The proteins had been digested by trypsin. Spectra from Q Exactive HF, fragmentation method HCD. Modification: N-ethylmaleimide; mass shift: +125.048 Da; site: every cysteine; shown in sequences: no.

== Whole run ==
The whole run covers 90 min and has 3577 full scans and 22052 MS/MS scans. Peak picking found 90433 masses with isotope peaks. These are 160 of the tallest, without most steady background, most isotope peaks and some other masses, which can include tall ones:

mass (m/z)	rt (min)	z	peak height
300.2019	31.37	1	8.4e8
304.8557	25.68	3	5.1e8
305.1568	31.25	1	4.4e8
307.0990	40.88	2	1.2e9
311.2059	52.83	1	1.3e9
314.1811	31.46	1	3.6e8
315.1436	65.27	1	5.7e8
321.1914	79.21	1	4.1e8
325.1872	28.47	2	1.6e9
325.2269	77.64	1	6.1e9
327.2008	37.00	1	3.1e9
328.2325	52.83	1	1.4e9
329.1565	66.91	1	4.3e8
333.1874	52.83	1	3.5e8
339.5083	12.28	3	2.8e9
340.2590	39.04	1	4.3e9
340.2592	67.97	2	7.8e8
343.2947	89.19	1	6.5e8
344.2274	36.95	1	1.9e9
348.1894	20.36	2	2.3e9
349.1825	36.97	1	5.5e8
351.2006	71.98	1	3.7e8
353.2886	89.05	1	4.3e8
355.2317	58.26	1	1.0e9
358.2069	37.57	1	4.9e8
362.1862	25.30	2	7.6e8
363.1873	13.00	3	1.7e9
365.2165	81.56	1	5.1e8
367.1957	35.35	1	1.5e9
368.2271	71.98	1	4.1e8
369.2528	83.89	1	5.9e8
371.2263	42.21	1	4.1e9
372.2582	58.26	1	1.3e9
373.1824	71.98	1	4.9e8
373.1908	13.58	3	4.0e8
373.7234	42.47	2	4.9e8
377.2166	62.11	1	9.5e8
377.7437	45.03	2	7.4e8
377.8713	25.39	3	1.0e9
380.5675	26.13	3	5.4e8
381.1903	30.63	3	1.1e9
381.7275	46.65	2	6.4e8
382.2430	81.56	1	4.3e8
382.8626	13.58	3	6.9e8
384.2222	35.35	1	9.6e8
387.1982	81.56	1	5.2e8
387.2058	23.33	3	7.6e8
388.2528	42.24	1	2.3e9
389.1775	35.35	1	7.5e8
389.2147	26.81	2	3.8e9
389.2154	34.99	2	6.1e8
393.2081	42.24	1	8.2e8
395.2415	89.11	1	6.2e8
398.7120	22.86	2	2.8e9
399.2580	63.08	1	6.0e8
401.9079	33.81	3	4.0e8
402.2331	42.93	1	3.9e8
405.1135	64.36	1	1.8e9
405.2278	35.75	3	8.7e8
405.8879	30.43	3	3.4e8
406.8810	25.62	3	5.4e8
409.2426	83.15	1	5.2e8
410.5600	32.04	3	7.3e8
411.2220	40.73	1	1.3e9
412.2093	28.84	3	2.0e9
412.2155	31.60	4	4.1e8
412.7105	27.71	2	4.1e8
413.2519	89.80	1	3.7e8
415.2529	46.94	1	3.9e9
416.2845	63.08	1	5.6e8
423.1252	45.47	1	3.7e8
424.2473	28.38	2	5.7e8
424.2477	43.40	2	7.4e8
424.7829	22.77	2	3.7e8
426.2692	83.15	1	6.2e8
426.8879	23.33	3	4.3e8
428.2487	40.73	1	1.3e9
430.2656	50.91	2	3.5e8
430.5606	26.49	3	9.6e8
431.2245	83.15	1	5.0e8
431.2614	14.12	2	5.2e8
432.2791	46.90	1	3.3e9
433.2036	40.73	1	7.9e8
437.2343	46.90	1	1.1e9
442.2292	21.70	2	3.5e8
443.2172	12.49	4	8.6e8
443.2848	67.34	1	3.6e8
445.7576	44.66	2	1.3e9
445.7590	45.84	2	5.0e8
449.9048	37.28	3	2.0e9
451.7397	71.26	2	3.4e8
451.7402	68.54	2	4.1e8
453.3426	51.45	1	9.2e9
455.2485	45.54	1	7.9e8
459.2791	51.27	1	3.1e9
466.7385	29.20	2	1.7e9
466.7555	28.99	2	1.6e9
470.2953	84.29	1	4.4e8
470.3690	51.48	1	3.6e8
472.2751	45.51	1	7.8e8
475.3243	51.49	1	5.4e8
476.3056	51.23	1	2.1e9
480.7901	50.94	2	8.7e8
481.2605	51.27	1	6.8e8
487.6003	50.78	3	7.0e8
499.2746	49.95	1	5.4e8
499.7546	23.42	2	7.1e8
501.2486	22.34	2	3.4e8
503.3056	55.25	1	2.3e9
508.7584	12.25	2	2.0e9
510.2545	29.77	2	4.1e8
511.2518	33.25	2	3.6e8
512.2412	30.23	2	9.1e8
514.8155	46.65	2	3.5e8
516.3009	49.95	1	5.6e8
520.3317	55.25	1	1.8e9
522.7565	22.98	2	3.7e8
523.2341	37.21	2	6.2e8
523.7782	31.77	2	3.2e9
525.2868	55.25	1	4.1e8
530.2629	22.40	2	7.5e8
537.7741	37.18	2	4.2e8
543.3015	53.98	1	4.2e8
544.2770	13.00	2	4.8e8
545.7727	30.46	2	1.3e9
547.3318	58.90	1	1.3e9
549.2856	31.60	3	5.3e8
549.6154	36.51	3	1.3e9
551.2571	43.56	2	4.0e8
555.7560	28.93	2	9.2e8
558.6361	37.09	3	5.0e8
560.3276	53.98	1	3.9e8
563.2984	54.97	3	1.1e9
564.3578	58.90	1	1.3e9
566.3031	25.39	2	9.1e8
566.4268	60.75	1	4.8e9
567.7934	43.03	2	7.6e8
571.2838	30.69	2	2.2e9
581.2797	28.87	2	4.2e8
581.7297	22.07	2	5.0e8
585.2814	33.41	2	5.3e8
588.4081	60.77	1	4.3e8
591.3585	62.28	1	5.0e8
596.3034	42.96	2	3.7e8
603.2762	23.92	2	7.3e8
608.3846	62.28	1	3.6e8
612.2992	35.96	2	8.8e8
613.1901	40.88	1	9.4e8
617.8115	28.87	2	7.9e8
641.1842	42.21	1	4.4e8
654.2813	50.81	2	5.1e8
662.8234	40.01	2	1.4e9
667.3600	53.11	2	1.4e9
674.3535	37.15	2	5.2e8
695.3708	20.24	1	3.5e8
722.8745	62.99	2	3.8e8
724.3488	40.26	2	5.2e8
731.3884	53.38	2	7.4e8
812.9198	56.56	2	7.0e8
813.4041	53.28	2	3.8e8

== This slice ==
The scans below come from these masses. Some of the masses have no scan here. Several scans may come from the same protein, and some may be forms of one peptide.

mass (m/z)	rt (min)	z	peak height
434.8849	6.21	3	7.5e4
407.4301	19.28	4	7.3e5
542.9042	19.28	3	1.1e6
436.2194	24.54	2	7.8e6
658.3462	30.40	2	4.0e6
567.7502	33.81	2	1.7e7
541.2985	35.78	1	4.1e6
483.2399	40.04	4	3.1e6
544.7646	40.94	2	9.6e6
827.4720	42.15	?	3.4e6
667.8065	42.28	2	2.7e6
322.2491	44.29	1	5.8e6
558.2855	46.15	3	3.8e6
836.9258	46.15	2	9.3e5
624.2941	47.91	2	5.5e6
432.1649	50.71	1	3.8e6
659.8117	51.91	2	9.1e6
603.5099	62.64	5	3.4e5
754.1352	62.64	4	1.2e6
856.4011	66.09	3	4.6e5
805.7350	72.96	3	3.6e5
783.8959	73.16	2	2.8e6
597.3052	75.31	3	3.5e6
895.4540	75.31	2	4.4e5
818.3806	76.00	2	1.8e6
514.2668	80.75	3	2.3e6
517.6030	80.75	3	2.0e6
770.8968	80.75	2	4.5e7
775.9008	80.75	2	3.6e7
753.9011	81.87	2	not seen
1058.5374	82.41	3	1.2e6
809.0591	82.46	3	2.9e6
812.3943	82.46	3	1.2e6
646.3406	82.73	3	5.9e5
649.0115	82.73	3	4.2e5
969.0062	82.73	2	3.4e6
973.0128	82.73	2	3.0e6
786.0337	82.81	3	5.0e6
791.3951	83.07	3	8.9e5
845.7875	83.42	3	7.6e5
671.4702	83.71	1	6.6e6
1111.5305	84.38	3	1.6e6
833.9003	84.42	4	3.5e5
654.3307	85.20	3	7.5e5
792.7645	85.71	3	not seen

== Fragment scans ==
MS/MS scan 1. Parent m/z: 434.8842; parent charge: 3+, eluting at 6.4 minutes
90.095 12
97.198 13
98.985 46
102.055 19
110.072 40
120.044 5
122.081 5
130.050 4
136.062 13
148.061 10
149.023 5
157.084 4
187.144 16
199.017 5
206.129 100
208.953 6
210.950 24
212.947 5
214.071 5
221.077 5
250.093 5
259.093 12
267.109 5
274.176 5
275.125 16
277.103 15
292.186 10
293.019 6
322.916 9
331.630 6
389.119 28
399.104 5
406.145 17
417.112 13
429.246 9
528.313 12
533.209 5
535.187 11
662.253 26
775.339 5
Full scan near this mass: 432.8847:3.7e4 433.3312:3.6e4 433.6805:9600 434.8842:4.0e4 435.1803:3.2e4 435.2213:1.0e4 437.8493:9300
Ion assignments: Imm-E (102.055); Imm-H (110.072); b4 2+ (267.109); y2-H2O (274.176); b2 (275.125); y2 (292.186); b5 2+ (331.630); y3 (429.246); y4 (528.313); b4 (533.209); b5 (662.253); b6 (775.339)
Call: HHEEEIVHHK(+8) - 0.99

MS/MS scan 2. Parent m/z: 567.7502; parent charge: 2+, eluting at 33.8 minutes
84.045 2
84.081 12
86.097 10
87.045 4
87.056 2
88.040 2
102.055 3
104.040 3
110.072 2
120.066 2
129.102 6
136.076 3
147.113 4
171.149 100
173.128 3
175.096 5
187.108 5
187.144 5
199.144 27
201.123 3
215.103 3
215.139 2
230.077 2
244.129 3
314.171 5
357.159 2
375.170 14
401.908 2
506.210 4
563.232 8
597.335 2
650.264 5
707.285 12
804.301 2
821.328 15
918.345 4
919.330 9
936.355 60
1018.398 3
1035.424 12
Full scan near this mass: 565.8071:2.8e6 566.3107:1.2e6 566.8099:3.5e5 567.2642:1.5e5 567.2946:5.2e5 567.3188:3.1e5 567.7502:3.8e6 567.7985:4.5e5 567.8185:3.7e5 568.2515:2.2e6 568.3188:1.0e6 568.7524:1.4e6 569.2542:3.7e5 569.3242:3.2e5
Ion assignments: Imm-K-NH3 (84.081); Imm-N (87.056); Imm-D (88.040); y1-H2O (129.102); y1 (147.113); a2 (171.149); int. VD-CO (187.108); b2 (199.144); int. VD (215.103); int. DN (230.077); b3 (314.171); y2-H2O (357.159); y2 (375.170); y3 (506.210); y4 (563.232); y5 (650.264); y6 (707.285); y7-NH3 (804.301); y7 (821.328); y8-H2O (918.345); y8-NH3 (919.330); y8 (936.355); y9-NH3 (1018.398); y9 (1035.424)
Call: VVDNGSGMCK - 0.99

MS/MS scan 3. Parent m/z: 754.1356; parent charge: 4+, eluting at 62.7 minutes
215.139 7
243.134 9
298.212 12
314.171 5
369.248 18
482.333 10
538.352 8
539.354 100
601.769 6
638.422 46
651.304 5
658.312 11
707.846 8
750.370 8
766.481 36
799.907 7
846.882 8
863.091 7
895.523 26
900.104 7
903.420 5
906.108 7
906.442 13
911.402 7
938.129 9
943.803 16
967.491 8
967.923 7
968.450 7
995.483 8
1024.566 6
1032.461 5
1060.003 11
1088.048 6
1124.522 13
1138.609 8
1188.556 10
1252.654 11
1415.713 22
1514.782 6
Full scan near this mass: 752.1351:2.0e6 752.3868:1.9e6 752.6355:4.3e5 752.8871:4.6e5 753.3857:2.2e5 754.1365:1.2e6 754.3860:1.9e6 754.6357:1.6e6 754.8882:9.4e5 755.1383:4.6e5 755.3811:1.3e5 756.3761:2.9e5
Ion assignments: int. IE-CO (215.139); int. IE (243.134); b3 (298.212); int. AIE (314.171); y3 (369.248); y4 (482.333); y5 (539.354); y6 (638.422); b14 2+ (750.370); y7 (766.481); b15 2+ (799.907); y23 3+ (863.091); y8 (895.523); b25 3+ (906.108); b25 3+ iso1 (906.442); b26 3+ (943.803); y26 3+ (967.491); b18 2+ (995.483); y9 (1024.566); b19 2+ (1060.003); y19 2+ (1088.048); b20 2+ (1124.522); y10 (1138.609); b21 2+ (1188.556); y11 (1252.654); y12 (1415.713); y13 (1514.782)
Call: LAIEAGFHHIDSAHVYNNEEQVGLAIR(+10) - 0.99

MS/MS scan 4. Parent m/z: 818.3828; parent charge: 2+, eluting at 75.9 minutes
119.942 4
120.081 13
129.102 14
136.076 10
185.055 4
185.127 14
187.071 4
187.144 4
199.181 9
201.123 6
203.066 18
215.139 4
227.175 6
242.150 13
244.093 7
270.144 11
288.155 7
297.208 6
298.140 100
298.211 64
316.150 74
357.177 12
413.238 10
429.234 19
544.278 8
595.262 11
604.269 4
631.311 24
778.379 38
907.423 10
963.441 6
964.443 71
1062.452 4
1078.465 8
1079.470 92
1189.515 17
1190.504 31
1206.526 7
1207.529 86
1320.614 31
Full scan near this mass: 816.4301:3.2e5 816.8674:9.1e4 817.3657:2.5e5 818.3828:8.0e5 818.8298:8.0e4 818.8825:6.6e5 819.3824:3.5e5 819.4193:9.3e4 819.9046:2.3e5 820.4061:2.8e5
Ion assignments: Imm-F (120.081); b2-H2O (185.055); y1 (185.127); int. GE (187.071); int. LL-CO (199.181); int. SL (201.123); b2 (203.066); int. LL (227.175); int. LQ (242.150); int. QD (244.093); a3 (288.155); b3-H2O (298.140); y2 (298.211); b3 (316.150); int. LQD (357.177); y3 (413.238); b4 (429.234); y4 (544.278); y10-H2O 2+ (595.262); y10 2+ (604.269); y5 (631.311); y6 (778.379); y7 (907.423); y8 (964.443); y9-NH3 (1062.452); y9 (1079.470); y10-H2O (1189.515); y10-NH3 (1190.504); y10 (1207.529); y11 (1320.614)
Call: DSLLQDGEFSMDLR(+10) - 0.99

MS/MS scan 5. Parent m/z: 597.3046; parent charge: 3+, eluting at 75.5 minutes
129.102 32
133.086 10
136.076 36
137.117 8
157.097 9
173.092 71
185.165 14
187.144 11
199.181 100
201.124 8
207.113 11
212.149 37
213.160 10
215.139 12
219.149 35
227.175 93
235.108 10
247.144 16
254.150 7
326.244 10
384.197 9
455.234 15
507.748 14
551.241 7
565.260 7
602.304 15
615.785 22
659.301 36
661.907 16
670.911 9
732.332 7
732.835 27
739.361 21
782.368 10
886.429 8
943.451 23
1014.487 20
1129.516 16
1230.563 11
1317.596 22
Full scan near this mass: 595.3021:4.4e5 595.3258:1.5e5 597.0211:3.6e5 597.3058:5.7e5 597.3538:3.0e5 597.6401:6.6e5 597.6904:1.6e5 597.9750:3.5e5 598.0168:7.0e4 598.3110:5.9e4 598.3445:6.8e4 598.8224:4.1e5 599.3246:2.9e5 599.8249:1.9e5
Ion assignments: y1-H2O (137.117); int. LV-CO (185.165); a2 (199.181); int. FS-CO (207.113); y2 (212.149); int. LV (213.160); int. VF-CO (219.149); b2 (227.175); int. FS (235.108); int. VF (247.144); b3 (326.244); y4 (384.197); y5 (455.234); y10 2+ (507.748); y11 2+ (565.260); y6 (602.304); y12 2+ (615.785); y13 2+ (659.301); y14 2+ (732.835); y7 (739.361); y15 2+ (782.368); y8 (886.429); y9 (943.451); y10 (1014.487); y11 (1129.516); y12 (1230.563); y13 (1317.596)
Call: LLVFSTDAGFHFAGDGK(+8) - 0.99

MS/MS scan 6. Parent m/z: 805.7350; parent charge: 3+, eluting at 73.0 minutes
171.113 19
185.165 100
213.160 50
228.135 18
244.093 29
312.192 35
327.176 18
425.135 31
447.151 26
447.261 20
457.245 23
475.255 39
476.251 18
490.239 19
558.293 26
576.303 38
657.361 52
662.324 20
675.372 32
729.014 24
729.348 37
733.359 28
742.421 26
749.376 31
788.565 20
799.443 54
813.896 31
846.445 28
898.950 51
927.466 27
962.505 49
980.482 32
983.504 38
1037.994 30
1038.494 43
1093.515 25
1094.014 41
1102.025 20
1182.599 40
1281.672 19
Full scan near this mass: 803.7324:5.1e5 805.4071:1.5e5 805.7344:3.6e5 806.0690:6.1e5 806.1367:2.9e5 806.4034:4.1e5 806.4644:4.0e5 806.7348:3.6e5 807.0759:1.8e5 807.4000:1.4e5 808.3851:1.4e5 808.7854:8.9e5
Ion assignments: int. GL (171.113); a2 (185.165); b2 (213.160); int. VQ (228.135); int. QD (244.093); y3 (327.176); y4 (490.239); y6 (662.324); y7 (733.359); y14 2+ (749.376); y15 2+ (813.896); y8 (846.445); y17 2+ (898.950); y18 2+ (980.482); y9 (983.504); y19 2+ (1037.994); y19 2+ iso1 (1038.494); y20-NH3 2+ (1093.515); y20-NH3 2+ iso1 (1094.014); y20 2+ (1102.025); y11 (1182.599); y12 (1281.672)
Call: LVQDYGLESEVAQHLAATYGDK(+8) - 0.99

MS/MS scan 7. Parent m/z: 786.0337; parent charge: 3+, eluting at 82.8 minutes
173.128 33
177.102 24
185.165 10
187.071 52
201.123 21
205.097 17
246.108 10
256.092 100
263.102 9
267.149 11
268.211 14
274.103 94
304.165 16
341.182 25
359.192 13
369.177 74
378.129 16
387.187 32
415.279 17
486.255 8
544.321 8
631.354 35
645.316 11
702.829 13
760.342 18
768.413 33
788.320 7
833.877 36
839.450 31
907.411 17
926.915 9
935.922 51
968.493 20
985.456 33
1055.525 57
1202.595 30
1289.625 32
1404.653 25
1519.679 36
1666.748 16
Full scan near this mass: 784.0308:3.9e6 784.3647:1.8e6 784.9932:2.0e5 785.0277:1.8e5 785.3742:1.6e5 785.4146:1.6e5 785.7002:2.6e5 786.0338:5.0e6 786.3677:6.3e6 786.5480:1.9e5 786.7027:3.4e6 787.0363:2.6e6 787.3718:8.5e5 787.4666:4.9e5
Ion assignments: int. SI-CO (173.128); int. GF-CO (177.102); b2 (187.071); int. SI (201.123); int. GF (205.097); a3 (246.108); b3-H2O (256.092); int. FD (263.102); y2 (268.211); b3 (274.103); int. VGF (304.165); a4 (359.192); b4-H2O (369.177); int. FDD (378.129); b4 (387.187); y3 (415.279); b5 (486.255); y4 (544.321); y5 (631.354); y11 2+ (645.316); y12 2+ (702.829); y13 2+ (760.342); y6 (768.413); y14 2+ (833.877); y7 (839.450); y15 2+ (907.411); y16-H2O 2+ (926.915); y16 2+ (935.922); y8 (968.493); y17 2+ (985.456); y9 (1055.525); y10 (1202.595); y11 (1289.625); y12 (1404.653); y13 (1519.679); y14 (1666.748)
Call: DASIVGFFDDSFSEAHSEFLK(+8) - 0.99

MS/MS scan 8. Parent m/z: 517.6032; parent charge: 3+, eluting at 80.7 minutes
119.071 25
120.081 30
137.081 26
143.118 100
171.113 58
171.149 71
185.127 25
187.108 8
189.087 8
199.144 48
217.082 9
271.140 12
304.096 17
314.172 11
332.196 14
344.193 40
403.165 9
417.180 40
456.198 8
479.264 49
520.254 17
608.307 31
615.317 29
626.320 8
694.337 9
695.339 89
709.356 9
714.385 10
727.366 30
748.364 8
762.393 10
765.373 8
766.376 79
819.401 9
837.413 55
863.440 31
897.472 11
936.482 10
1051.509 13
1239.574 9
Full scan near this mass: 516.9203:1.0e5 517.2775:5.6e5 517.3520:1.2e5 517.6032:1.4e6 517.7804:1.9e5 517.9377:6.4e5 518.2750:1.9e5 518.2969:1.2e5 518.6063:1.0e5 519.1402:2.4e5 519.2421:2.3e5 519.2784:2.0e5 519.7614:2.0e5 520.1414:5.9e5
Ion assignments: Imm-F (120.081); int. IG-CO (143.118); int. IG (171.113); a2 (171.149); y1 (185.127); int. SE-CO (189.087); b2 (199.144); int. SE (217.082); int. GMD (304.096); y2 (332.196); int. GMDV (403.165); int. IGMD (417.180); y3 (479.264); y4 (608.307); b6 (615.317); y5 (695.339); b7 (714.385); y6-H2O (748.364); y6 (766.376); y7-H2O (819.401); y7 (837.413); y8 (936.482); y9 (1051.509); y11 (1239.574)
Call: VVIGMDVAASEFFR(+10) - 0.99

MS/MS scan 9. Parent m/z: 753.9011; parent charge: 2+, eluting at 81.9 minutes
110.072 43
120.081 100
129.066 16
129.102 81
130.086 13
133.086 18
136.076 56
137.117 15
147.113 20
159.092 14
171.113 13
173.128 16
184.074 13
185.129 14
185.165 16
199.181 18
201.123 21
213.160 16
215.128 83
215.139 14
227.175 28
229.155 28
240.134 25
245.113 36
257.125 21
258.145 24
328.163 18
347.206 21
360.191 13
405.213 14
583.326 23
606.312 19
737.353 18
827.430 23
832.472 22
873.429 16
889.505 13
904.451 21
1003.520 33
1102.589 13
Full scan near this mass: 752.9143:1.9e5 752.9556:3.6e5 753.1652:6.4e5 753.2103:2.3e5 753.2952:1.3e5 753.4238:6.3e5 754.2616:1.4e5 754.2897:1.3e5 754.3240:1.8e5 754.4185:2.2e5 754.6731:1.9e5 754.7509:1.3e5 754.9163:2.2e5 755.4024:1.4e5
Ion assignments: Imm-F (120.081); y1-H2O (137.117); b3-H2O (240.134); b3 (258.145); b4 (405.213); y8 (904.451); y9 (1003.520); y10 (1102.589)
Call: GSIFVVFDSIESAK(+8) - 0.85

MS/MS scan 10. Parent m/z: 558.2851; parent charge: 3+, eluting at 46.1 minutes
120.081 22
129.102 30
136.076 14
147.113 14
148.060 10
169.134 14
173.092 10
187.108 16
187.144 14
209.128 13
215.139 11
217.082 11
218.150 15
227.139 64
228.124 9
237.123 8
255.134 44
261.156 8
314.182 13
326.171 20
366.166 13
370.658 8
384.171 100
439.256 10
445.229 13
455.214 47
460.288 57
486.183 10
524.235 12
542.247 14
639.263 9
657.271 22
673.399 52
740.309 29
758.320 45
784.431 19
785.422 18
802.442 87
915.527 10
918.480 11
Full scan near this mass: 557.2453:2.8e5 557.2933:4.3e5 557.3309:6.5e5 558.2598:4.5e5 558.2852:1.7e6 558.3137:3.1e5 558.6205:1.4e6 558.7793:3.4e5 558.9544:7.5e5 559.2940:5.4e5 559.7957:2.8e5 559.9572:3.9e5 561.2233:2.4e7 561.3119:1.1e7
Ion assignments: y1-H2O (129.102); y1 (147.113); int. TI-CO (187.144); int. TI (215.139); int. DT (217.082); y2 (218.150); int. K(gg)A (314.182); int. VEP (326.171); b4 (455.214); y3 (460.288); b5-H2O (524.235); b5 (542.247); b6-H2O (639.263); b6 (657.271); y5 (673.399); b7-H2O (740.309); b7 (758.320); y6-H2O (784.431); y6-NH3 (785.422); y6 (802.442); y7 (915.527)
Call: EVEPSDTIENVK(gg)AK - 0.99

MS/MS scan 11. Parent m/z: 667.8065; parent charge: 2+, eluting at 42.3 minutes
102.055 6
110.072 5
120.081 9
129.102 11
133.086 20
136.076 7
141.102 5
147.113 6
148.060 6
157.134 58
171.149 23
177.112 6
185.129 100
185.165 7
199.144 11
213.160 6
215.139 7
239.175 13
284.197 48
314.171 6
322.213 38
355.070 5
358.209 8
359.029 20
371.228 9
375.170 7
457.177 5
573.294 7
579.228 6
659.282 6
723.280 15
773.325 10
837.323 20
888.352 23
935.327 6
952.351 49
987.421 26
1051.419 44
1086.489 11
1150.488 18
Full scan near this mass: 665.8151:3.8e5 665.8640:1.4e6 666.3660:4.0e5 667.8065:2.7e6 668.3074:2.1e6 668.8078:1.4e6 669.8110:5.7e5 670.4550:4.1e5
Ion assignments: y1-H2O (129.102); y1 (147.113); a2 (157.134); int. VV-CO (171.149); b2 (185.129); int. LV-CO (185.165); int. VV (199.144); int. LV (213.160); b3 (284.197); int. VVD (314.171); y2 (375.170); y4 (579.228); y6-CH4SO (659.282); y6 (723.280); y7-CH4SO (773.325); y7 (837.323); y8-CH4SO (888.352); y8-NH3 (935.327); y8 (952.351); y9-CH4SO (987.421); y9 (1051.419); y10-CH4SO (1086.489); y10 (1150.488)
Call: ALVVDNGSGM(ox)CK - 0.99

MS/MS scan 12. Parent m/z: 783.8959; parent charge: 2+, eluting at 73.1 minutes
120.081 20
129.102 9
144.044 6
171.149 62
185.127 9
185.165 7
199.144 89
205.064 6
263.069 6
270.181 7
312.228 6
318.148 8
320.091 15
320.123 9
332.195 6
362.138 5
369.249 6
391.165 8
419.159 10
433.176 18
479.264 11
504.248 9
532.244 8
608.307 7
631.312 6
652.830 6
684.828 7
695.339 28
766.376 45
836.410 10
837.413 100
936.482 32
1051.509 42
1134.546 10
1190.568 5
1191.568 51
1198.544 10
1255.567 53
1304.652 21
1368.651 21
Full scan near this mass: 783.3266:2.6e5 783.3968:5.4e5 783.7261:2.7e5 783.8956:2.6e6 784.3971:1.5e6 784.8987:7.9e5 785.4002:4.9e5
Compared with scan 8, the neutral mass is about 15.99 Da heavier. Shared peaks include scan 8's y2, y3, y4, y5, y6, y7, y8 and y9. Moved by the same mass: that scan's b6 to 631.312, y11 to 1255.567.
Ion assignments: Imm-F (120.081); a2 (171.149); y1 (185.127); b2 (199.144); int. GM(ox) (205.064); int. M(ox)D (263.069); int. VIG (270.181); b3 (312.228); int. IGM(ox) (318.148); int. GM(ox)D (320.091); y2 (332.195); int. M(ox)DV (362.138); b4 (369.249); int. GM(ox)DV (419.159); int. IGM(ox)D (433.176); y3 (479.264); y4 (608.307); b6 (631.312); y12-CH4SO 2+ (652.830); y12 2+ (684.828); y5 (695.339); y6 (766.376); y7 (837.413); y8 (936.482); y9 (1051.509); y10-CH4SO (1134.546); y11-CH4SO (1191.568); y10 (1198.544); y11 (1255.567); y12-CH4SO (1304.652); y12 (1368.651)
Call: VVIGM(ox)DVAASEFFR(+10) - 0.99

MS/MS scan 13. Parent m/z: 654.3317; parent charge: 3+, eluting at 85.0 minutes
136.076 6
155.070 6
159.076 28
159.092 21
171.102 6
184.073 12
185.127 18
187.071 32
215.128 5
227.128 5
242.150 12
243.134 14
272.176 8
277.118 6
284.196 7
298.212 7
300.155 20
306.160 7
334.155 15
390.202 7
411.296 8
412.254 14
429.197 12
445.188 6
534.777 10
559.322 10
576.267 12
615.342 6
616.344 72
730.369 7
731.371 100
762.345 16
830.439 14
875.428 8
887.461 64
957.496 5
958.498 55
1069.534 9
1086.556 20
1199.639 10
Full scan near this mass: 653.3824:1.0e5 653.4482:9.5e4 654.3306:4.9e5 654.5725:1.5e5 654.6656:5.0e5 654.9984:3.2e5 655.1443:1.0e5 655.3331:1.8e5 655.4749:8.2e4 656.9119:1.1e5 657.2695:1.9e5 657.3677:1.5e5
Ion assignments: a2 (159.076); Imm-W (159.092); y1 (185.127); b2 (187.071); int. LQ (242.150); int. LE (243.134); int. EF (277.118); y2 (284.196); b3 (300.155); int. FW-CO (306.160); int. FW (334.155); int. LEF (390.202); y3 (412.254); b4 (429.197); y10-H2O 2+ (534.777); y4 (559.322); b5 (576.267); y5 (616.344); y6 (731.371); b6 (762.345); y7 (830.439); b7 (875.428); y8 (887.461); y9 (958.498); y10-NH3 (1069.534); y10 (1086.556); y11 (1199.639)
Call: DALEFWLQAGVDGFQVR(+10) - 0.99

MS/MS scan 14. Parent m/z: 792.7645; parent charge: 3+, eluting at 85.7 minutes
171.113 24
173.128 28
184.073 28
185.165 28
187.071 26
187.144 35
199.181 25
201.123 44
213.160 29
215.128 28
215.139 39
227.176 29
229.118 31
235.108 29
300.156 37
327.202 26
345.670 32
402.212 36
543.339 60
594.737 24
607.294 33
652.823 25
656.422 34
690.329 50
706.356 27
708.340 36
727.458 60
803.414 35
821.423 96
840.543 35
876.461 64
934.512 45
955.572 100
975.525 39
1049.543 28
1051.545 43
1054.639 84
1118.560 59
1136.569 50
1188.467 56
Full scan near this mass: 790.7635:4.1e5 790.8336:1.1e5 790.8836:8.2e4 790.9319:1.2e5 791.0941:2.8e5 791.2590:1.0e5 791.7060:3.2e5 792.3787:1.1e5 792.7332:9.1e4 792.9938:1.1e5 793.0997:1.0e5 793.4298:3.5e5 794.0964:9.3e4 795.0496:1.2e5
Ion assignments: int. AV (171.113); int. TL-CO (187.144); int. LI-CO (199.181); int. ID-CO (201.123); int. TL (215.139); int. LI (227.176); int. ID (229.118); int. DIA (300.156); b7-H2O 2+ (345.670); b8-H2O 2+ (402.212); y4 (543.339); b6 (607.294); b12-H2O 2+ (652.823); y5 (656.422); b7-H2O (690.329); b7 (708.340); y6 (727.458); b8-H2O (803.414); b8 (821.423); y7 (840.543); b9 (934.512); y8 (955.572); b10 (1049.543); y9 (1054.639); b11-H2O (1118.560); b11 (1136.569)
Call: HNAVNATLIDSWVDIAIFQLK(+8) - 0.99

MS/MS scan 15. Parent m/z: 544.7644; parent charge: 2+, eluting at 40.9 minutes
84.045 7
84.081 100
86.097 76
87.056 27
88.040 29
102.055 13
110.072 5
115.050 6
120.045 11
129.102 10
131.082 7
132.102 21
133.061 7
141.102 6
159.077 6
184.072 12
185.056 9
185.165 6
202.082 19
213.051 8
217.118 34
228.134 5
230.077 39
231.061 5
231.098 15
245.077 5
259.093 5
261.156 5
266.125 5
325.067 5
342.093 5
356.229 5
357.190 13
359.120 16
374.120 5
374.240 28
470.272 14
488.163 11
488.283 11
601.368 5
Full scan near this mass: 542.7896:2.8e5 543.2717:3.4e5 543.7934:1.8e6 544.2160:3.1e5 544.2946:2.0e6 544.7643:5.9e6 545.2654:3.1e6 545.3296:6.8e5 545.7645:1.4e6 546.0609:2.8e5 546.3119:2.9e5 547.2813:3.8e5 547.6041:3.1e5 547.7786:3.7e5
Ion assignments: Imm-E-H2O (84.045); Imm-L/I (86.097); a1 (87.056); Imm-D (88.040); Imm-E (102.055); y1 (132.102); a2 (202.082); b2-NH3 (213.051); int. LN (228.134); b2 (230.077); int. EE-CO (231.098); int. DE (245.077); int. EE (259.093); b3-NH3 (342.093); y2-H2O (356.229); int. NK(gg) (357.190); b3 (359.120); int. DEE (374.120); y2 (374.240); y3-H2O (470.272); b4 (488.163); y3 (488.283); y4 (601.368)
Call: NDEELNK(gg)L - 0.99

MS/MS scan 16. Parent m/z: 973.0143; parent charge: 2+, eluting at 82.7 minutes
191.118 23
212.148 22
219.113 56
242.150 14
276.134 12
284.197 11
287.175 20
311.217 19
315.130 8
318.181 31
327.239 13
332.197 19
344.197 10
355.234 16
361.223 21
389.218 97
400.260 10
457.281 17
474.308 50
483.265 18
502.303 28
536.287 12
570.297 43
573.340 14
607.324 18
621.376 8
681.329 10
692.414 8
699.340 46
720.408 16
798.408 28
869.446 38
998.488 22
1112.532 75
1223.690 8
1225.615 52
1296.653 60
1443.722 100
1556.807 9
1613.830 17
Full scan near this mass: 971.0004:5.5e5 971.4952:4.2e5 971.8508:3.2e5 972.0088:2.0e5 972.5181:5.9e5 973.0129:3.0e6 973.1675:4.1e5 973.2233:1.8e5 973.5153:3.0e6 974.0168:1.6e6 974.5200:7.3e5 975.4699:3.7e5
Ion assignments: a2 (191.118); y2 (212.148); b2 (219.113); int. ALG (242.150); int. LGI (284.197); y3 (311.217); int. NEA (315.130); int. GIF (318.181); b3 (332.197); int. ALGI (355.234); a4 (361.223); b4 (389.218); a5 (474.308); y5 (483.265); b5 (502.303); y6 (570.297); y7-H2O (681.329); a7 (692.414); y7 (699.340); b7 (720.408); y8 (798.408); y9 (869.446); y10 (998.488); y11 (1112.532); y12 (1225.615); y13 (1296.653); y14 (1443.722); y15 (1556.807); y16 (1613.830)
Call: FALGIFAINEAVESGDVGK(+8) - 0.99

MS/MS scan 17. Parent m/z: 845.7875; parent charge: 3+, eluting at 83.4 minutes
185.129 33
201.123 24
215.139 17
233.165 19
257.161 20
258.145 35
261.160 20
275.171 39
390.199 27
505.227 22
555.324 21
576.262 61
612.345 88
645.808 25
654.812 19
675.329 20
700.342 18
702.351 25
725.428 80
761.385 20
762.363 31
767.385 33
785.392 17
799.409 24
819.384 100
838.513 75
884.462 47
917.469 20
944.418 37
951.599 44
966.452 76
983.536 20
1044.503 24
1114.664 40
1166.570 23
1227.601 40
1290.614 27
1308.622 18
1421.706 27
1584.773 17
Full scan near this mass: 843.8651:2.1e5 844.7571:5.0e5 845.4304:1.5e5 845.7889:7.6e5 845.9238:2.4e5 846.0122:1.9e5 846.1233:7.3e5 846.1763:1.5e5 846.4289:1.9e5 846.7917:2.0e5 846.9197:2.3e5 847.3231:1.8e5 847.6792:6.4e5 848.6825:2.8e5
Ion assignments: int. TL (215.139); int. IEFD (505.227); y5 (555.324); y6 (612.345); b12-H2O 2+ (645.808); b12 2+ (654.812); b13-H2O 2+ (702.351); y7 (725.428); b7 (799.409); y8 (838.513); y9 (951.599); b10 (1044.503); y10 (1114.664); b12-H2O (1290.614); b12 (1308.622); b13 (1421.706); b14 (1584.773)
Call: K(+8)IEFDSASGTYTLYLIIGDATLK(+8) - 0.90

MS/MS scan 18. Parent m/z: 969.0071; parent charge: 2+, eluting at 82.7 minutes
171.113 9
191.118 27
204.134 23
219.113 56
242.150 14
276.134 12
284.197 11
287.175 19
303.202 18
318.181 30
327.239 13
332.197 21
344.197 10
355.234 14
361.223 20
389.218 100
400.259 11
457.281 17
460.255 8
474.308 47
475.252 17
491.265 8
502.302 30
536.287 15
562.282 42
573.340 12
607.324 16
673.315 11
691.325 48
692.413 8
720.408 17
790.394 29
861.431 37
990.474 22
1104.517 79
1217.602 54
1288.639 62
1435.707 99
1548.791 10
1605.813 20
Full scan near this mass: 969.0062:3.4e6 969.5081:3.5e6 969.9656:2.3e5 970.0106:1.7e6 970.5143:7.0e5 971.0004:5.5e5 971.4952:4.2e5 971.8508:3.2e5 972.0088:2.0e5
Compared with scan 16, the neutral mass is about 8.01 Da lighter. Recurring here: that scan's b2, b3, b4, b5 and b7. Moved by the same mass: that scan's y2 to 204.134, y3 to 303.202, y5 to 475.252, y6 to 562.282, y7 to 691.325.
Ion assignments: int. LG (171.113); a2 (191.118); y2 (204.134); b2 (219.113); int. ALG (242.150); int. LGI (284.197); y3 (303.202); int. GIF (318.181); b3 (332.197); int. ALGI (355.234); a4 (361.223); b4 (389.218); a5 (474.308); y5 (475.252); b5 (502.302); y6 (562.282); y7-H2O (673.315); y7 (691.325); a7 (692.413); b7 (720.408); y8 (790.394); y9 (861.431); y10 (990.474); y11 (1104.517); y12 (1217.602); y13 (1288.639); y14 (1435.707); y15 (1548.791); y16 (1605.813)
Call: FALGIFAINEAVESGDVGK - 0.99

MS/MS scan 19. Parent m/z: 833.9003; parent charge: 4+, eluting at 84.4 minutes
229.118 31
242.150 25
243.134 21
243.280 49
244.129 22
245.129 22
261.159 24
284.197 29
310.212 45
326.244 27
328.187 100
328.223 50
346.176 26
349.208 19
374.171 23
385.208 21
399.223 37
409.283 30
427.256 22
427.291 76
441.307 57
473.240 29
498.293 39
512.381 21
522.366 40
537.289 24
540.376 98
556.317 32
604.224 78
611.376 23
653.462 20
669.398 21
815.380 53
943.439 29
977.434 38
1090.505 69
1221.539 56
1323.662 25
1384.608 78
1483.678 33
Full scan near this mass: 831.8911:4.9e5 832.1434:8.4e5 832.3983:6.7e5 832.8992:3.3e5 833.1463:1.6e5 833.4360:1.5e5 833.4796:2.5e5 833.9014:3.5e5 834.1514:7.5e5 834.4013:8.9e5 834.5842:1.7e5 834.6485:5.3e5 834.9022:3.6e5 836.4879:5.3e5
Ion assignments: int. IVA (284.197); b3 (328.187); y3 (349.208); int. DIVA (399.223); b4 (427.256); int. DPFI (473.240); b5 (498.293); y5 (537.289); b6 (611.376); y7 (815.380); y8 (943.439); y9 (1090.505); y10 (1221.539); y11 (1384.608); y12 (1483.678)
Call: VDIVAINDPFIDLNYM(ox)VYMFQYDSTHGK(+8) - 0.80; else VDIVAINDP(ox)FIDLNYMVYMFQYDSTHGK(+8) - 0.10

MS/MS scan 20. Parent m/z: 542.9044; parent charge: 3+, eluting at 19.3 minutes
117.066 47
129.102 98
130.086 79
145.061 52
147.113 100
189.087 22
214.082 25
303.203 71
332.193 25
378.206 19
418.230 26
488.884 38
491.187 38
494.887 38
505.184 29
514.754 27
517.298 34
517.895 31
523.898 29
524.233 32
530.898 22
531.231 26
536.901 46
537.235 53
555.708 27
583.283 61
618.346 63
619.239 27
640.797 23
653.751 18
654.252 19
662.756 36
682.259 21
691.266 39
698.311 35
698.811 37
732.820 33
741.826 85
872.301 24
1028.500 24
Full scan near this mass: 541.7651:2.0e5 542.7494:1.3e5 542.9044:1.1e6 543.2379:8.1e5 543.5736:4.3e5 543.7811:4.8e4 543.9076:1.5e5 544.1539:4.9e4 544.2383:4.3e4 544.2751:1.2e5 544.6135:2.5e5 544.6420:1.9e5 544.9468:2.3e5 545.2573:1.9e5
Ion assignments: a2 (117.066); y1-H2O (129.102); y1-NH3 (130.086); b2 (145.061); y1 (147.113); b3-H2O (214.082); y3 (303.203); y7 2+ (378.206); y4 (418.230); y14 3+ (494.887); b10 2+ (505.184); y10 2+ (514.754); y5 (517.298); y15 3+ (523.898); y15 3+ iso1 (524.233); prec-H2O 3+ (536.901); prec-NH3 3+ (537.235); b11 2+ (555.708); y11 2+ (583.283); y6 (618.346); y12 2+ (640.797); b13-H2O 2+ (653.751); b13-H2O 2+ iso1 (654.252); b13 2+ (662.756); b14-H2O 2+ (682.259); b14 2+ (691.266); y13 2+ (698.311); y13 2+ iso1 (698.811); y14-H2O 2+ (732.820); y14 2+ (741.826); b9 (872.301); y10 (1028.500)
Call: GSSDDHGSEHTVDGVK - 0.99

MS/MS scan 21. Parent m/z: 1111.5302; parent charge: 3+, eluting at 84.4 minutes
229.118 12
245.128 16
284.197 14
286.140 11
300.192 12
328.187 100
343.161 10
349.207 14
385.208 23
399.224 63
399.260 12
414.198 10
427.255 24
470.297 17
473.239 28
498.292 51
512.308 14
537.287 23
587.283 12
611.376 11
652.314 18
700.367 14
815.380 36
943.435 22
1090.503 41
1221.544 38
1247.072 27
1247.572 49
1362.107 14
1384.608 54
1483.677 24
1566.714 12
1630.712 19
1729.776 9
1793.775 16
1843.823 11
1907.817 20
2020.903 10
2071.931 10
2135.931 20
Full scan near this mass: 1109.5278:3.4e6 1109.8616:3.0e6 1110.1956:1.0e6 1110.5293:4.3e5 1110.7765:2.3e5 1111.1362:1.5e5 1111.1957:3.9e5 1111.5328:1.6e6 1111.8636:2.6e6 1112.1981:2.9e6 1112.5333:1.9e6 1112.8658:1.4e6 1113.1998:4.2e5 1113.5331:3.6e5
Ion assignments: int. DI (229.118); int. PF (245.128); int. IVA (284.197); a3 (300.192); b3 (328.187); int. IND (343.161); y3 (349.207); int. DIVA (399.224); a4 (399.260); int. AIND (414.198); b4 (427.255); a5 (470.297); int. DPFI (473.239); b5 (498.292); y5 (537.287); b6 (611.376); y6 (652.314); int. PFIDLN (700.367); y7 (815.380); y8 (943.435); y9 (1090.503); y10 (1221.544); y20 2+ (1247.072); y20 2+ iso1 (1247.572); y11 (1384.608); y12 (1483.677); y13-CH4SO (1566.714); y13 (1630.712); y14-CH4SO (1729.776); y14 (1793.775); y15-CH4SO (1843.823); y15 (1907.817); y16 (2020.903); y17-CH4SO (2071.931); y17 (2135.931)
Call: VDIVAINDPFIDLNYM(ox)VYMFQYDSTHGK(+8) - 0.99

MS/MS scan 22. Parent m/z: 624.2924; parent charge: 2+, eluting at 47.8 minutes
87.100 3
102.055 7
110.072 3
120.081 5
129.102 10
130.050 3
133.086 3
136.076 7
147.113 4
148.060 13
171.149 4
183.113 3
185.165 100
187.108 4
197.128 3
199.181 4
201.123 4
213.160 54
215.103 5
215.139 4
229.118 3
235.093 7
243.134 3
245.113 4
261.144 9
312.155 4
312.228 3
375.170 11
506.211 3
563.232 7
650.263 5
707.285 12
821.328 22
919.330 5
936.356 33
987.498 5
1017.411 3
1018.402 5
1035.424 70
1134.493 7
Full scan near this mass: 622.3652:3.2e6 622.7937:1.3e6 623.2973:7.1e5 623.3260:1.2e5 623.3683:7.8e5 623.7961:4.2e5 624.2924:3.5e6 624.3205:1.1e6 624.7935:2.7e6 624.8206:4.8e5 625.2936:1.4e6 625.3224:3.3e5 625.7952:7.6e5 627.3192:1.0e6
Compared with scan 2, the neutral mass is about 113.08 Da heavier. The peaks in common include that scan's y2, y3, y4, y5, y6, y7, y8 and y9. Moved by the same mass: scan 2's b2 to 312.228 (b3 here).
Ion assignments: y1-H2O (129.102); y1 (147.113); a2 (185.165); int. VD-CO (187.108); b2 (213.160); int. VD (215.103); b3 (312.228); y2 (375.170); y3 (506.211); y4 (563.232); y5 (650.263); y6 (707.285); y7 (821.328); y8-NH3 (919.330); y8 (936.356); y9-H2O (1017.411); y9-NH3 (1018.402); y9 (1035.424); y10 (1134.493)
Call: LVVDNGSGMCK - 0.99

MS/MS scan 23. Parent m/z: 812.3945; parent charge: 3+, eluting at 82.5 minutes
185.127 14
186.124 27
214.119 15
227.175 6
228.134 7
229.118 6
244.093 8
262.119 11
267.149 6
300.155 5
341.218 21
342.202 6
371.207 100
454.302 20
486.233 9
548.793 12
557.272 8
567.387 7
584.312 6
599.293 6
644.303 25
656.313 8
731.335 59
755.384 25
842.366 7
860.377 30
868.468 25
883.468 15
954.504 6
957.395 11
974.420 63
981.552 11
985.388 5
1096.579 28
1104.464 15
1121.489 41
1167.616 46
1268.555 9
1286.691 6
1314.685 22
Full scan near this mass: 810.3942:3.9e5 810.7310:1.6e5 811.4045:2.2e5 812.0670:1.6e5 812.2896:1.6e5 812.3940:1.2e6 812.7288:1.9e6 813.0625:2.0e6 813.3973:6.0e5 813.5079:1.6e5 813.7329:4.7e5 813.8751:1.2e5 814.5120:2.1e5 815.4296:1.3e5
Ion assignments: y1 (185.127); a2 (186.124); b2 (214.119); int. LL (227.175); int. LD (229.118); int. NE (244.093); int. FN (262.119); int. LDA (300.155); int. LLD (342.202); y2 (371.207); y3 (486.233); b10 2+ (548.793); y4 (557.272); b11 2+ (584.312); b5 (599.293); y5 (644.303); b6 (656.313); y6 (731.335); b7 (755.384); y7-H2O (842.366); y7 (860.377); b8 (868.468); y8-NH3 (957.395); y8 (974.420); b9 (981.552); b10 (1096.579); y9-NH3 (1104.464); y9 (1121.489); b11 (1167.616); y10 (1268.555); a12 (1286.691); b12 (1314.685)
Call: NVTFHGVLLDAFFNESSADWR(+10) - 0.99

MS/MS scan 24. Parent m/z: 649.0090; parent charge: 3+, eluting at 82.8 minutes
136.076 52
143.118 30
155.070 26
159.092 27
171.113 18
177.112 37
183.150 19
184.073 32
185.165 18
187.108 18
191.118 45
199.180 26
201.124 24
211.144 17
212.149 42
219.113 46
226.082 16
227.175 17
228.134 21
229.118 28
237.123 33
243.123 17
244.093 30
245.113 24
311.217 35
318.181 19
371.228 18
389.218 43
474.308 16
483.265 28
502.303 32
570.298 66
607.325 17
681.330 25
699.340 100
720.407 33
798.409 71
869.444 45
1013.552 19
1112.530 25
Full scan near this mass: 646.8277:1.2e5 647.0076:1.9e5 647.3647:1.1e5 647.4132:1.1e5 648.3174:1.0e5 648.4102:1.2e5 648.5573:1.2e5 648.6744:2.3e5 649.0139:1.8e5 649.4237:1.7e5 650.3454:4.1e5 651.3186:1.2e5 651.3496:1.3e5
The same neutral mass as scan 16, at another charge and at about the same time. Shared peaks include that scan's y2, y3, y5, y6, y7, y8, y9 and y11.
Ion assignments: int. LG-CO (143.118); int. LG (171.113); a2 (191.118); int. VE-CO (201.124); y2 (212.149); b2 (219.113); int. NE-H2O (226.082); int. IN (228.134); int. VE (229.118); int. NE (244.093); y3 (311.217); int. GIF (318.181); b4 (389.218); a5 (474.308); y5 (483.265); b5 (502.303); y6 (570.298); y7-H2O (681.330); y7 (699.340); b7 (720.407); y8 (798.409); y9 (869.444); y11 (1112.530)
Call: FALGIFAINEAVESGDVGK(+8) - 0.99

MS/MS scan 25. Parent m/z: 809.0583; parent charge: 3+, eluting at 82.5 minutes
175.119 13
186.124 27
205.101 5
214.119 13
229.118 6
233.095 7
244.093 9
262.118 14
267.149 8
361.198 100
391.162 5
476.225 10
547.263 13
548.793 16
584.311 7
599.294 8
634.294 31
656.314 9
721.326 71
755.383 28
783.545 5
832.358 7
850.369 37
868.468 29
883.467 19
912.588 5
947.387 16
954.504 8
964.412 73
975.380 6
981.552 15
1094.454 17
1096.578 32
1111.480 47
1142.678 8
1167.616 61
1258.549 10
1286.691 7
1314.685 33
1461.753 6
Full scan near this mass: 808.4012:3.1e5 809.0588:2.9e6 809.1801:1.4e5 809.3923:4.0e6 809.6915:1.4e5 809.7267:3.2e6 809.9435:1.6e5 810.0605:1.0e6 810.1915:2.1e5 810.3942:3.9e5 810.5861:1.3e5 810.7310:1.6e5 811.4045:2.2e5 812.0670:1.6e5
Compared with scan 23, the neutral mass is about 10.01 Da lighter. The peaks in common include scan 23's b7, b8, b9, b10, b10 2+, b11, b11 2+ and b12. Moved by the same mass: that scan's y1 to 175.119, y2 to 361.198, y3 to 476.225, y4 to 547.263, y5 to 634.294.
Ion assignments: y1 (175.119); a2 (186.124); b2 (214.119); int. LD (229.118); int. NE (244.093); int. FN (262.118); y2 (361.198); int. FNE (391.162); y3 (476.225); y4 (547.263); b10 2+ (548.793); b11 2+ (584.311); b5 (599.294); y5 (634.294); b6 (656.314); y6 (721.326); b7 (755.383); y7-H2O (832.358); y7 (850.369); b8 (868.468); y8-NH3 (947.387); y8 (964.412); b9 (981.552); y9-NH3 (1094.454); b10 (1096.578); y9 (1111.480); b11 (1167.616); y10 (1258.549); a12 (1286.691); b12 (1314.685); b13 (1461.753)
Call: NVTFHGVLLDAFFNESSADWR - 0.99

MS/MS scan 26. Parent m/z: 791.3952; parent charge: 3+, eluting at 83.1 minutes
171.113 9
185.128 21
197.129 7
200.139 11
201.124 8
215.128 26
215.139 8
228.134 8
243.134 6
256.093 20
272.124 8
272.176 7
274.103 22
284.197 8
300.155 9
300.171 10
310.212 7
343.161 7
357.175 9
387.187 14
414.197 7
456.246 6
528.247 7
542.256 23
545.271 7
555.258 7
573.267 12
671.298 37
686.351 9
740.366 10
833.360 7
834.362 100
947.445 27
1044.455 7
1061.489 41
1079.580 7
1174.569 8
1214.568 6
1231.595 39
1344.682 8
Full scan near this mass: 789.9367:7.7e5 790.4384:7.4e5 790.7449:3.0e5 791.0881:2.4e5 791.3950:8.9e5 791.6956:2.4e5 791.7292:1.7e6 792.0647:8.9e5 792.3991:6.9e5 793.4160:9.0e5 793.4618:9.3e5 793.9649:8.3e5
Ion assignments: int. LG (171.113); y1 (185.128); int. LN-CO (200.139); int. EL-CO (215.139); int. LN (228.134); int. EL (243.134); b3-H2O (256.093); int. GVD (272.124); int. LW-CO (272.176); b3 (274.103); int. LGL (284.197); y2 (300.155); int. LW (300.171); int. GVDA (343.161); int. DALG (357.175); b4 (387.187); y3 (414.197); y4 (542.256); a5 (545.271); b5-H2O (555.258); b5 (573.267); y5 (671.298); b6 (686.351); y6 (834.362); y7 (947.445); y8-NH3 (1044.455); y8 (1061.489); y9 (1174.569); y10-NH3 (1214.568); y10 (1231.595); y11 (1344.682)
Call: GSELWLGVDALGLNIYEQNDR(+10) - 0.99

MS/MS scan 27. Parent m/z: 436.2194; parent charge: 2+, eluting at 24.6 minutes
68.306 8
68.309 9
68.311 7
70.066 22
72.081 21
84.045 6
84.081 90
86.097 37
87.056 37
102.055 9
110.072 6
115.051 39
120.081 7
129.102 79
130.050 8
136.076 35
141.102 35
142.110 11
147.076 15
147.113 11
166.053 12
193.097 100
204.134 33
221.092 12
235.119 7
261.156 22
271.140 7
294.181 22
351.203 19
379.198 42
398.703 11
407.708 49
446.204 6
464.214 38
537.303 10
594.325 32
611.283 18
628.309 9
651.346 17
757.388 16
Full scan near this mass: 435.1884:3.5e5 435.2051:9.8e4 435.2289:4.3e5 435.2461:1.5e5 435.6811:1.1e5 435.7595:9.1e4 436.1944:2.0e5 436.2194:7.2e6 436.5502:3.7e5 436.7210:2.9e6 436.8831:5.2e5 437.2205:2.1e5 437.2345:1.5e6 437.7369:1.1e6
Ion assignments: no ion series assigned
Call: none found

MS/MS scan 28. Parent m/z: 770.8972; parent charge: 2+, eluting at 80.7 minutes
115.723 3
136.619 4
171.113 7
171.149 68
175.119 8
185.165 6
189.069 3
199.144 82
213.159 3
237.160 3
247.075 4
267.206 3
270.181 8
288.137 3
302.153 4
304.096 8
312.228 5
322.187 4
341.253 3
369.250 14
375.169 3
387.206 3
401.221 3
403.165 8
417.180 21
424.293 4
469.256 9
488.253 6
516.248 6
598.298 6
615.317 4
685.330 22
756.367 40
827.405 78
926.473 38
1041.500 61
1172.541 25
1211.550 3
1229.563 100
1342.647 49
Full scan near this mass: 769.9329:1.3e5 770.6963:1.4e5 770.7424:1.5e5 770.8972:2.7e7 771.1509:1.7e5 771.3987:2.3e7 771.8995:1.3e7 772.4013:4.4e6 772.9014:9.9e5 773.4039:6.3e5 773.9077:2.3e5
Compared with scan 8, this peptide measures about 10.01 Da lighter. The peaks in common include that scan's b2 and b6. Moved by the same mass: that scan's y1 to 175.119, y2 to 322.187, y3 to 469.256, y4 to 598.298, y5 to 685.330.
Ion assignments: int. IG (171.113); a2 (171.149); y1 (175.119); int. VI-CO (185.165); int. GM (189.069); b2 (199.144); int. VI (213.159); int. MD (247.075); int. VIG (270.181); int. IGM (302.153); int. GMD (304.096); b3 (312.228); y2 (322.187); a4 (341.253); b4 (369.250); int. VIGM (401.221); int. GMDV (403.165); int. IGMD (417.180); y3 (469.256); y4 (598.298); b6 (615.317); y5 (685.330); y6 (756.367); y7 (827.405); y8 (926.473); y9 (1041.500); y10 (1172.541); y11-H2O (1211.550); y11 (1229.563); y12 (1342.647)
Call: VVIGMDVAASEFFR - 0.99

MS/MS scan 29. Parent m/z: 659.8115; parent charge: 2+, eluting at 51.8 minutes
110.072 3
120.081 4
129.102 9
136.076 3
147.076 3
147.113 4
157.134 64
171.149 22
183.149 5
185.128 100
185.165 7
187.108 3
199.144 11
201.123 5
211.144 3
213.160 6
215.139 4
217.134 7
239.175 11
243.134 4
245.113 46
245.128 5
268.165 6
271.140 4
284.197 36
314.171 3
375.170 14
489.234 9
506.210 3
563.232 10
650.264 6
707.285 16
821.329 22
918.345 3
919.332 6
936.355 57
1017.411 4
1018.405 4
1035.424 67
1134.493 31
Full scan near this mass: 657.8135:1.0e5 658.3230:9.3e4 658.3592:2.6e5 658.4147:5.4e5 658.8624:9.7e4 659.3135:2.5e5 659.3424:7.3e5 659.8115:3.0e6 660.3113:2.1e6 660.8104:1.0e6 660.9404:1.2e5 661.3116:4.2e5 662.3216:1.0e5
Compared with scan 11, the neutral mass is about 15.99 Da lighter. Shared peaks include that scan's b2, b3, y1 and y2. Shifted by that mass: scan 11's y4 to 563.232, y6 to 707.285, y7 to 821.329, y8 to 936.355, y9 to 1035.424.
Ion assignments: y1-H2O (129.102); y1 (147.113); a2 (157.134); int. VV-CO (171.149); b2 (185.128); int. LV-CO (185.165); int. VV (199.144); int. LV (213.160); b3 (284.197); int. VVD (314.171); y2 (375.170); y3 (506.210); y4 (563.232); y5 (650.264); y6 (707.285); y7 (821.329); y8-H2O (918.345); y8-NH3 (919.332); y8 (936.355); y9-H2O (1017.411); y9-NH3 (1018.405); y9 (1035.424); y10 (1134.493)
Call: ALVVDNGSGMCK - 0.99

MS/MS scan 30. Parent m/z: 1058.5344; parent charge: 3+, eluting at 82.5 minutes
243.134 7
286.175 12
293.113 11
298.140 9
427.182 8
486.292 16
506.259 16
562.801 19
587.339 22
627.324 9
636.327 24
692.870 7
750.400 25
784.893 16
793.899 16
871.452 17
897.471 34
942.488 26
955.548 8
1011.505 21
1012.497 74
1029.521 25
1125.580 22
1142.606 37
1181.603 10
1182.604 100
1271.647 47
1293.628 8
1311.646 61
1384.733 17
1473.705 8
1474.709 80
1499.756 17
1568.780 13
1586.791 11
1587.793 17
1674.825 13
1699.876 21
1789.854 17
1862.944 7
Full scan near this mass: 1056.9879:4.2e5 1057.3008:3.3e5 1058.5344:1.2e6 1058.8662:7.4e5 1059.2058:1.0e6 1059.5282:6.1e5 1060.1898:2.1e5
Ion assignments: int. IE (243.134); y2 (286.175); int. YE (293.113); y4 (486.292); b10-H2O 2+ (506.259); b11-H2O 2+ (562.801); y5 (587.339); b12-H2O 2+ (627.324); b12 2+ (636.327); b13 2+ (692.870); y6 (750.400); b15-H2O 2+ (784.893); b15 2+ (793.899); b8 (871.452); y7 (897.471); b9 (942.488); b10-H2O (1011.505); y8 (1012.497); b10 (1029.521); y9 (1125.580); b11 (1142.606); y10 (1182.604); b12 (1271.647); y11-H2O (1293.628); y11 (1311.646); b13 (1384.733); y12 (1474.709); b14 (1499.756); b15-H2O (1568.780); b15 (1586.791); y13 (1587.793); y14 (1674.825); b16 (1699.876); y15 (1789.854); b17 (1862.944)
Call: R(+10)TLSSSTQASIEIDSLYEGIDFYTSITR(+10) - 0.99

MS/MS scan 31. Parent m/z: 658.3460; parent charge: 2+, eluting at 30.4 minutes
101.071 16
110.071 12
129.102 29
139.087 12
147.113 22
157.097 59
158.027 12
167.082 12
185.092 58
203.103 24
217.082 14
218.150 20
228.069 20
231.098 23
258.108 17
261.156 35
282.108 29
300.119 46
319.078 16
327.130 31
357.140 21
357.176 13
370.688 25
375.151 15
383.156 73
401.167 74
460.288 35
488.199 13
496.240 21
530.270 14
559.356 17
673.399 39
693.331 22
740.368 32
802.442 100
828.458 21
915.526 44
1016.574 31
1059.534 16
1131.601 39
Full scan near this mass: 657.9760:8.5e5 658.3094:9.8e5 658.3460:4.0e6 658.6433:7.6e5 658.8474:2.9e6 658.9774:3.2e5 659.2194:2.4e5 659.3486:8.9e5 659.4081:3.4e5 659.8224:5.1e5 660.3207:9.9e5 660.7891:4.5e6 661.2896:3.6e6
Compared with scan 10, this peptide measures about 357.16 Da lighter. Recurring here: scan 10's y1, y2, y3, y5, y6 and y7. Shifted by that mass: scan 10's b5 to 185.092 (b2 here), b6 to 300.119 (b3 here), b7 to 401.167 (b4 here).
Ion assignments: y1-H2O (129.102); y1 (147.113); a2 (157.097); b2-H2O (167.082); b2 (185.092); int. DT (217.082); y2 (218.150); b3-H2O (282.108); b3 (300.119); int. IEN (357.176); b4-H2O (383.156); b4 (401.167); y3 (460.288); b5-H2O (496.240); y4 (559.356); y5 (673.399); y6 (802.442); y7 (915.526); y8 (1016.574); y9 (1131.601)
Call: PSDTIENVK(gg)AK - 0.98

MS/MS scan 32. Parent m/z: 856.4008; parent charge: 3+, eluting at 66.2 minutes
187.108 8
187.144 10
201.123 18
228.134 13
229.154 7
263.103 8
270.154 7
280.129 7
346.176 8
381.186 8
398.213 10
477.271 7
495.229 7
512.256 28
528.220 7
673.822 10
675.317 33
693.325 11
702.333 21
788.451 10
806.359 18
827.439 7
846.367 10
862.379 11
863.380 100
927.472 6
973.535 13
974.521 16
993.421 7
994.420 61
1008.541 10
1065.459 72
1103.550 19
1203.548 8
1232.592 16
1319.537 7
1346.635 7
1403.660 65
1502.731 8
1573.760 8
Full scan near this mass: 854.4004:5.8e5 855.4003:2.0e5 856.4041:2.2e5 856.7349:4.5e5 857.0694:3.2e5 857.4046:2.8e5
Ion assignments: b2 (201.123); int. GVA (228.134); y2 (270.154); b3-H2O (346.176); y3-NH3 (381.186); y3 (398.213); b4 (477.271); y4-NH3 (495.229); y4 (512.256); int. HNFE (528.220); b12 2+ (673.822); y5 (675.317); b13-H2O 2+ (693.325); b13 2+ (702.333); y6 (806.359); b7 (827.439); y7 (863.380); y8 (994.420); y9 (1065.459); b9 (1103.550); y11-H2O (1203.548); b10 (1232.592); b12 (1346.635); b13 (1403.660); b14 (1502.731); b15 (1573.760)
Call: VTYLVHNFEEGGGVAMGMYNQDK(+8) - 0.99

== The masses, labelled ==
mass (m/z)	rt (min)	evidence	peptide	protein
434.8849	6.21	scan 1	HHEEEIVHHK(+8)	-
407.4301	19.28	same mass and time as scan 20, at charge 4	GSSDDHGSEHTVDGVK	-
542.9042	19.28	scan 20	GSSDDHGSEHTVDGVK	-
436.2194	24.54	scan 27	no label	-
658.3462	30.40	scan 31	PSDTIENVK(gg)AK	-
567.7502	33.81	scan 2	VVDNGSGMCK	act-1 (or a close relative)
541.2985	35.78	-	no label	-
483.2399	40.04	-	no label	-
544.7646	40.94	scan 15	NDEELNK(gg)L	-
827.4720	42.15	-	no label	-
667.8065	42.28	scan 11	ALVVDNGSGM(ox)CK	act-1 (or a close relative)
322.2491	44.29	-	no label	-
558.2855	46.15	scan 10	EVEPSDTIENVK(gg)AK	-
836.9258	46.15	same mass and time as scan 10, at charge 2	EVEPSDTIENVK(gg)AK	-
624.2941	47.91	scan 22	LVVDNGSGMCK	act-1 (or a close relative)
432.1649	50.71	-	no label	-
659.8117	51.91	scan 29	ALVVDNGSGMCK	act-1 (or a close relative)
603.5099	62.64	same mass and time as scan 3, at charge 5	LAIEAGFHHIDSAHVYNNEEQVGLAIR(+10)	-
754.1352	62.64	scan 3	LAIEAGFHHIDSAHVYNNEEQVGLAIR(+10)	-
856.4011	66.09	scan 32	VTYLVHNFEEGGGVAMGMYNQDK(+8)	-
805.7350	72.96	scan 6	LVQDYGLESEVAQHLAATYGDK(+8)	-
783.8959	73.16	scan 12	VVIGM(ox)DVAASEFFR(+10)	-
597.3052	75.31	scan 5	LLVFSTDAGFHFAGDGK(+8)	-
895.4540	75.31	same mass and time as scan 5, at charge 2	LLVFSTDAGFHFAGDGK(+8)	-
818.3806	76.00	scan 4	DSLLQDGEFSMDLR(+10)	-
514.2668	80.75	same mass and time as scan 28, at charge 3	VVIGMDVAASEFFR	-
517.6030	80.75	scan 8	VVIGMDVAASEFFR(+10)	-
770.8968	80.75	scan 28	VVIGMDVAASEFFR	-
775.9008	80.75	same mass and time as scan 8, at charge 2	VVIGMDVAASEFFR(+10)	-
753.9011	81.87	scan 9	GSIFVVFDSIESAK(+8)	-
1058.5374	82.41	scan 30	R(+10)TLSSSTQASIEIDSLYEGIDFYTSITR(+10)	-
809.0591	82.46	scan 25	NVTFHGVLLDAFFNESSADWR	-
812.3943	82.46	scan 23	NVTFHGVLLDAFFNESSADWR(+10)	-
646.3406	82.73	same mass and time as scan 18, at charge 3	FALGIFAINEAVESGDVGK	-
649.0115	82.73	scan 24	FALGIFAINEAVESGDVGK(+8)	-
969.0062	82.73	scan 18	FALGIFAINEAVESGDVGK	-
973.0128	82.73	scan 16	FALGIFAINEAVESGDVGK(+8)	-
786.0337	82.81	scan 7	DASIVGFFDDSFSEAHSEFLK(+8)	-
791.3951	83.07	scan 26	GSELWLGVDALGLNIYEQNDR(+10)	-
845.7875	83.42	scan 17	K(+8)IEFDSASGTYTLYLIIGDATLK(+8)	-
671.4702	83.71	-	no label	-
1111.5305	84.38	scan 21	VDIVAINDPFIDLNYM(ox)VYMFQYDSTHGK(+8)	-
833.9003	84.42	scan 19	VDIVAINDPFIDLNYM(ox)VYMFQYDSTHGK(+8) (site uncertain)	-
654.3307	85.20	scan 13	DALEFWLQAGVDGFQVR(+10)	-
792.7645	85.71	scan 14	HNAVNATLIDSWVDIAIFQLK(+8)	-

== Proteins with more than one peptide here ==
- Scans 2, 11, 22 and 29: 3 peptides of Actin-1 (act-1, P0DM41). These scans cover residues 8-19 of its 376 residues. Each could also come from a close relative.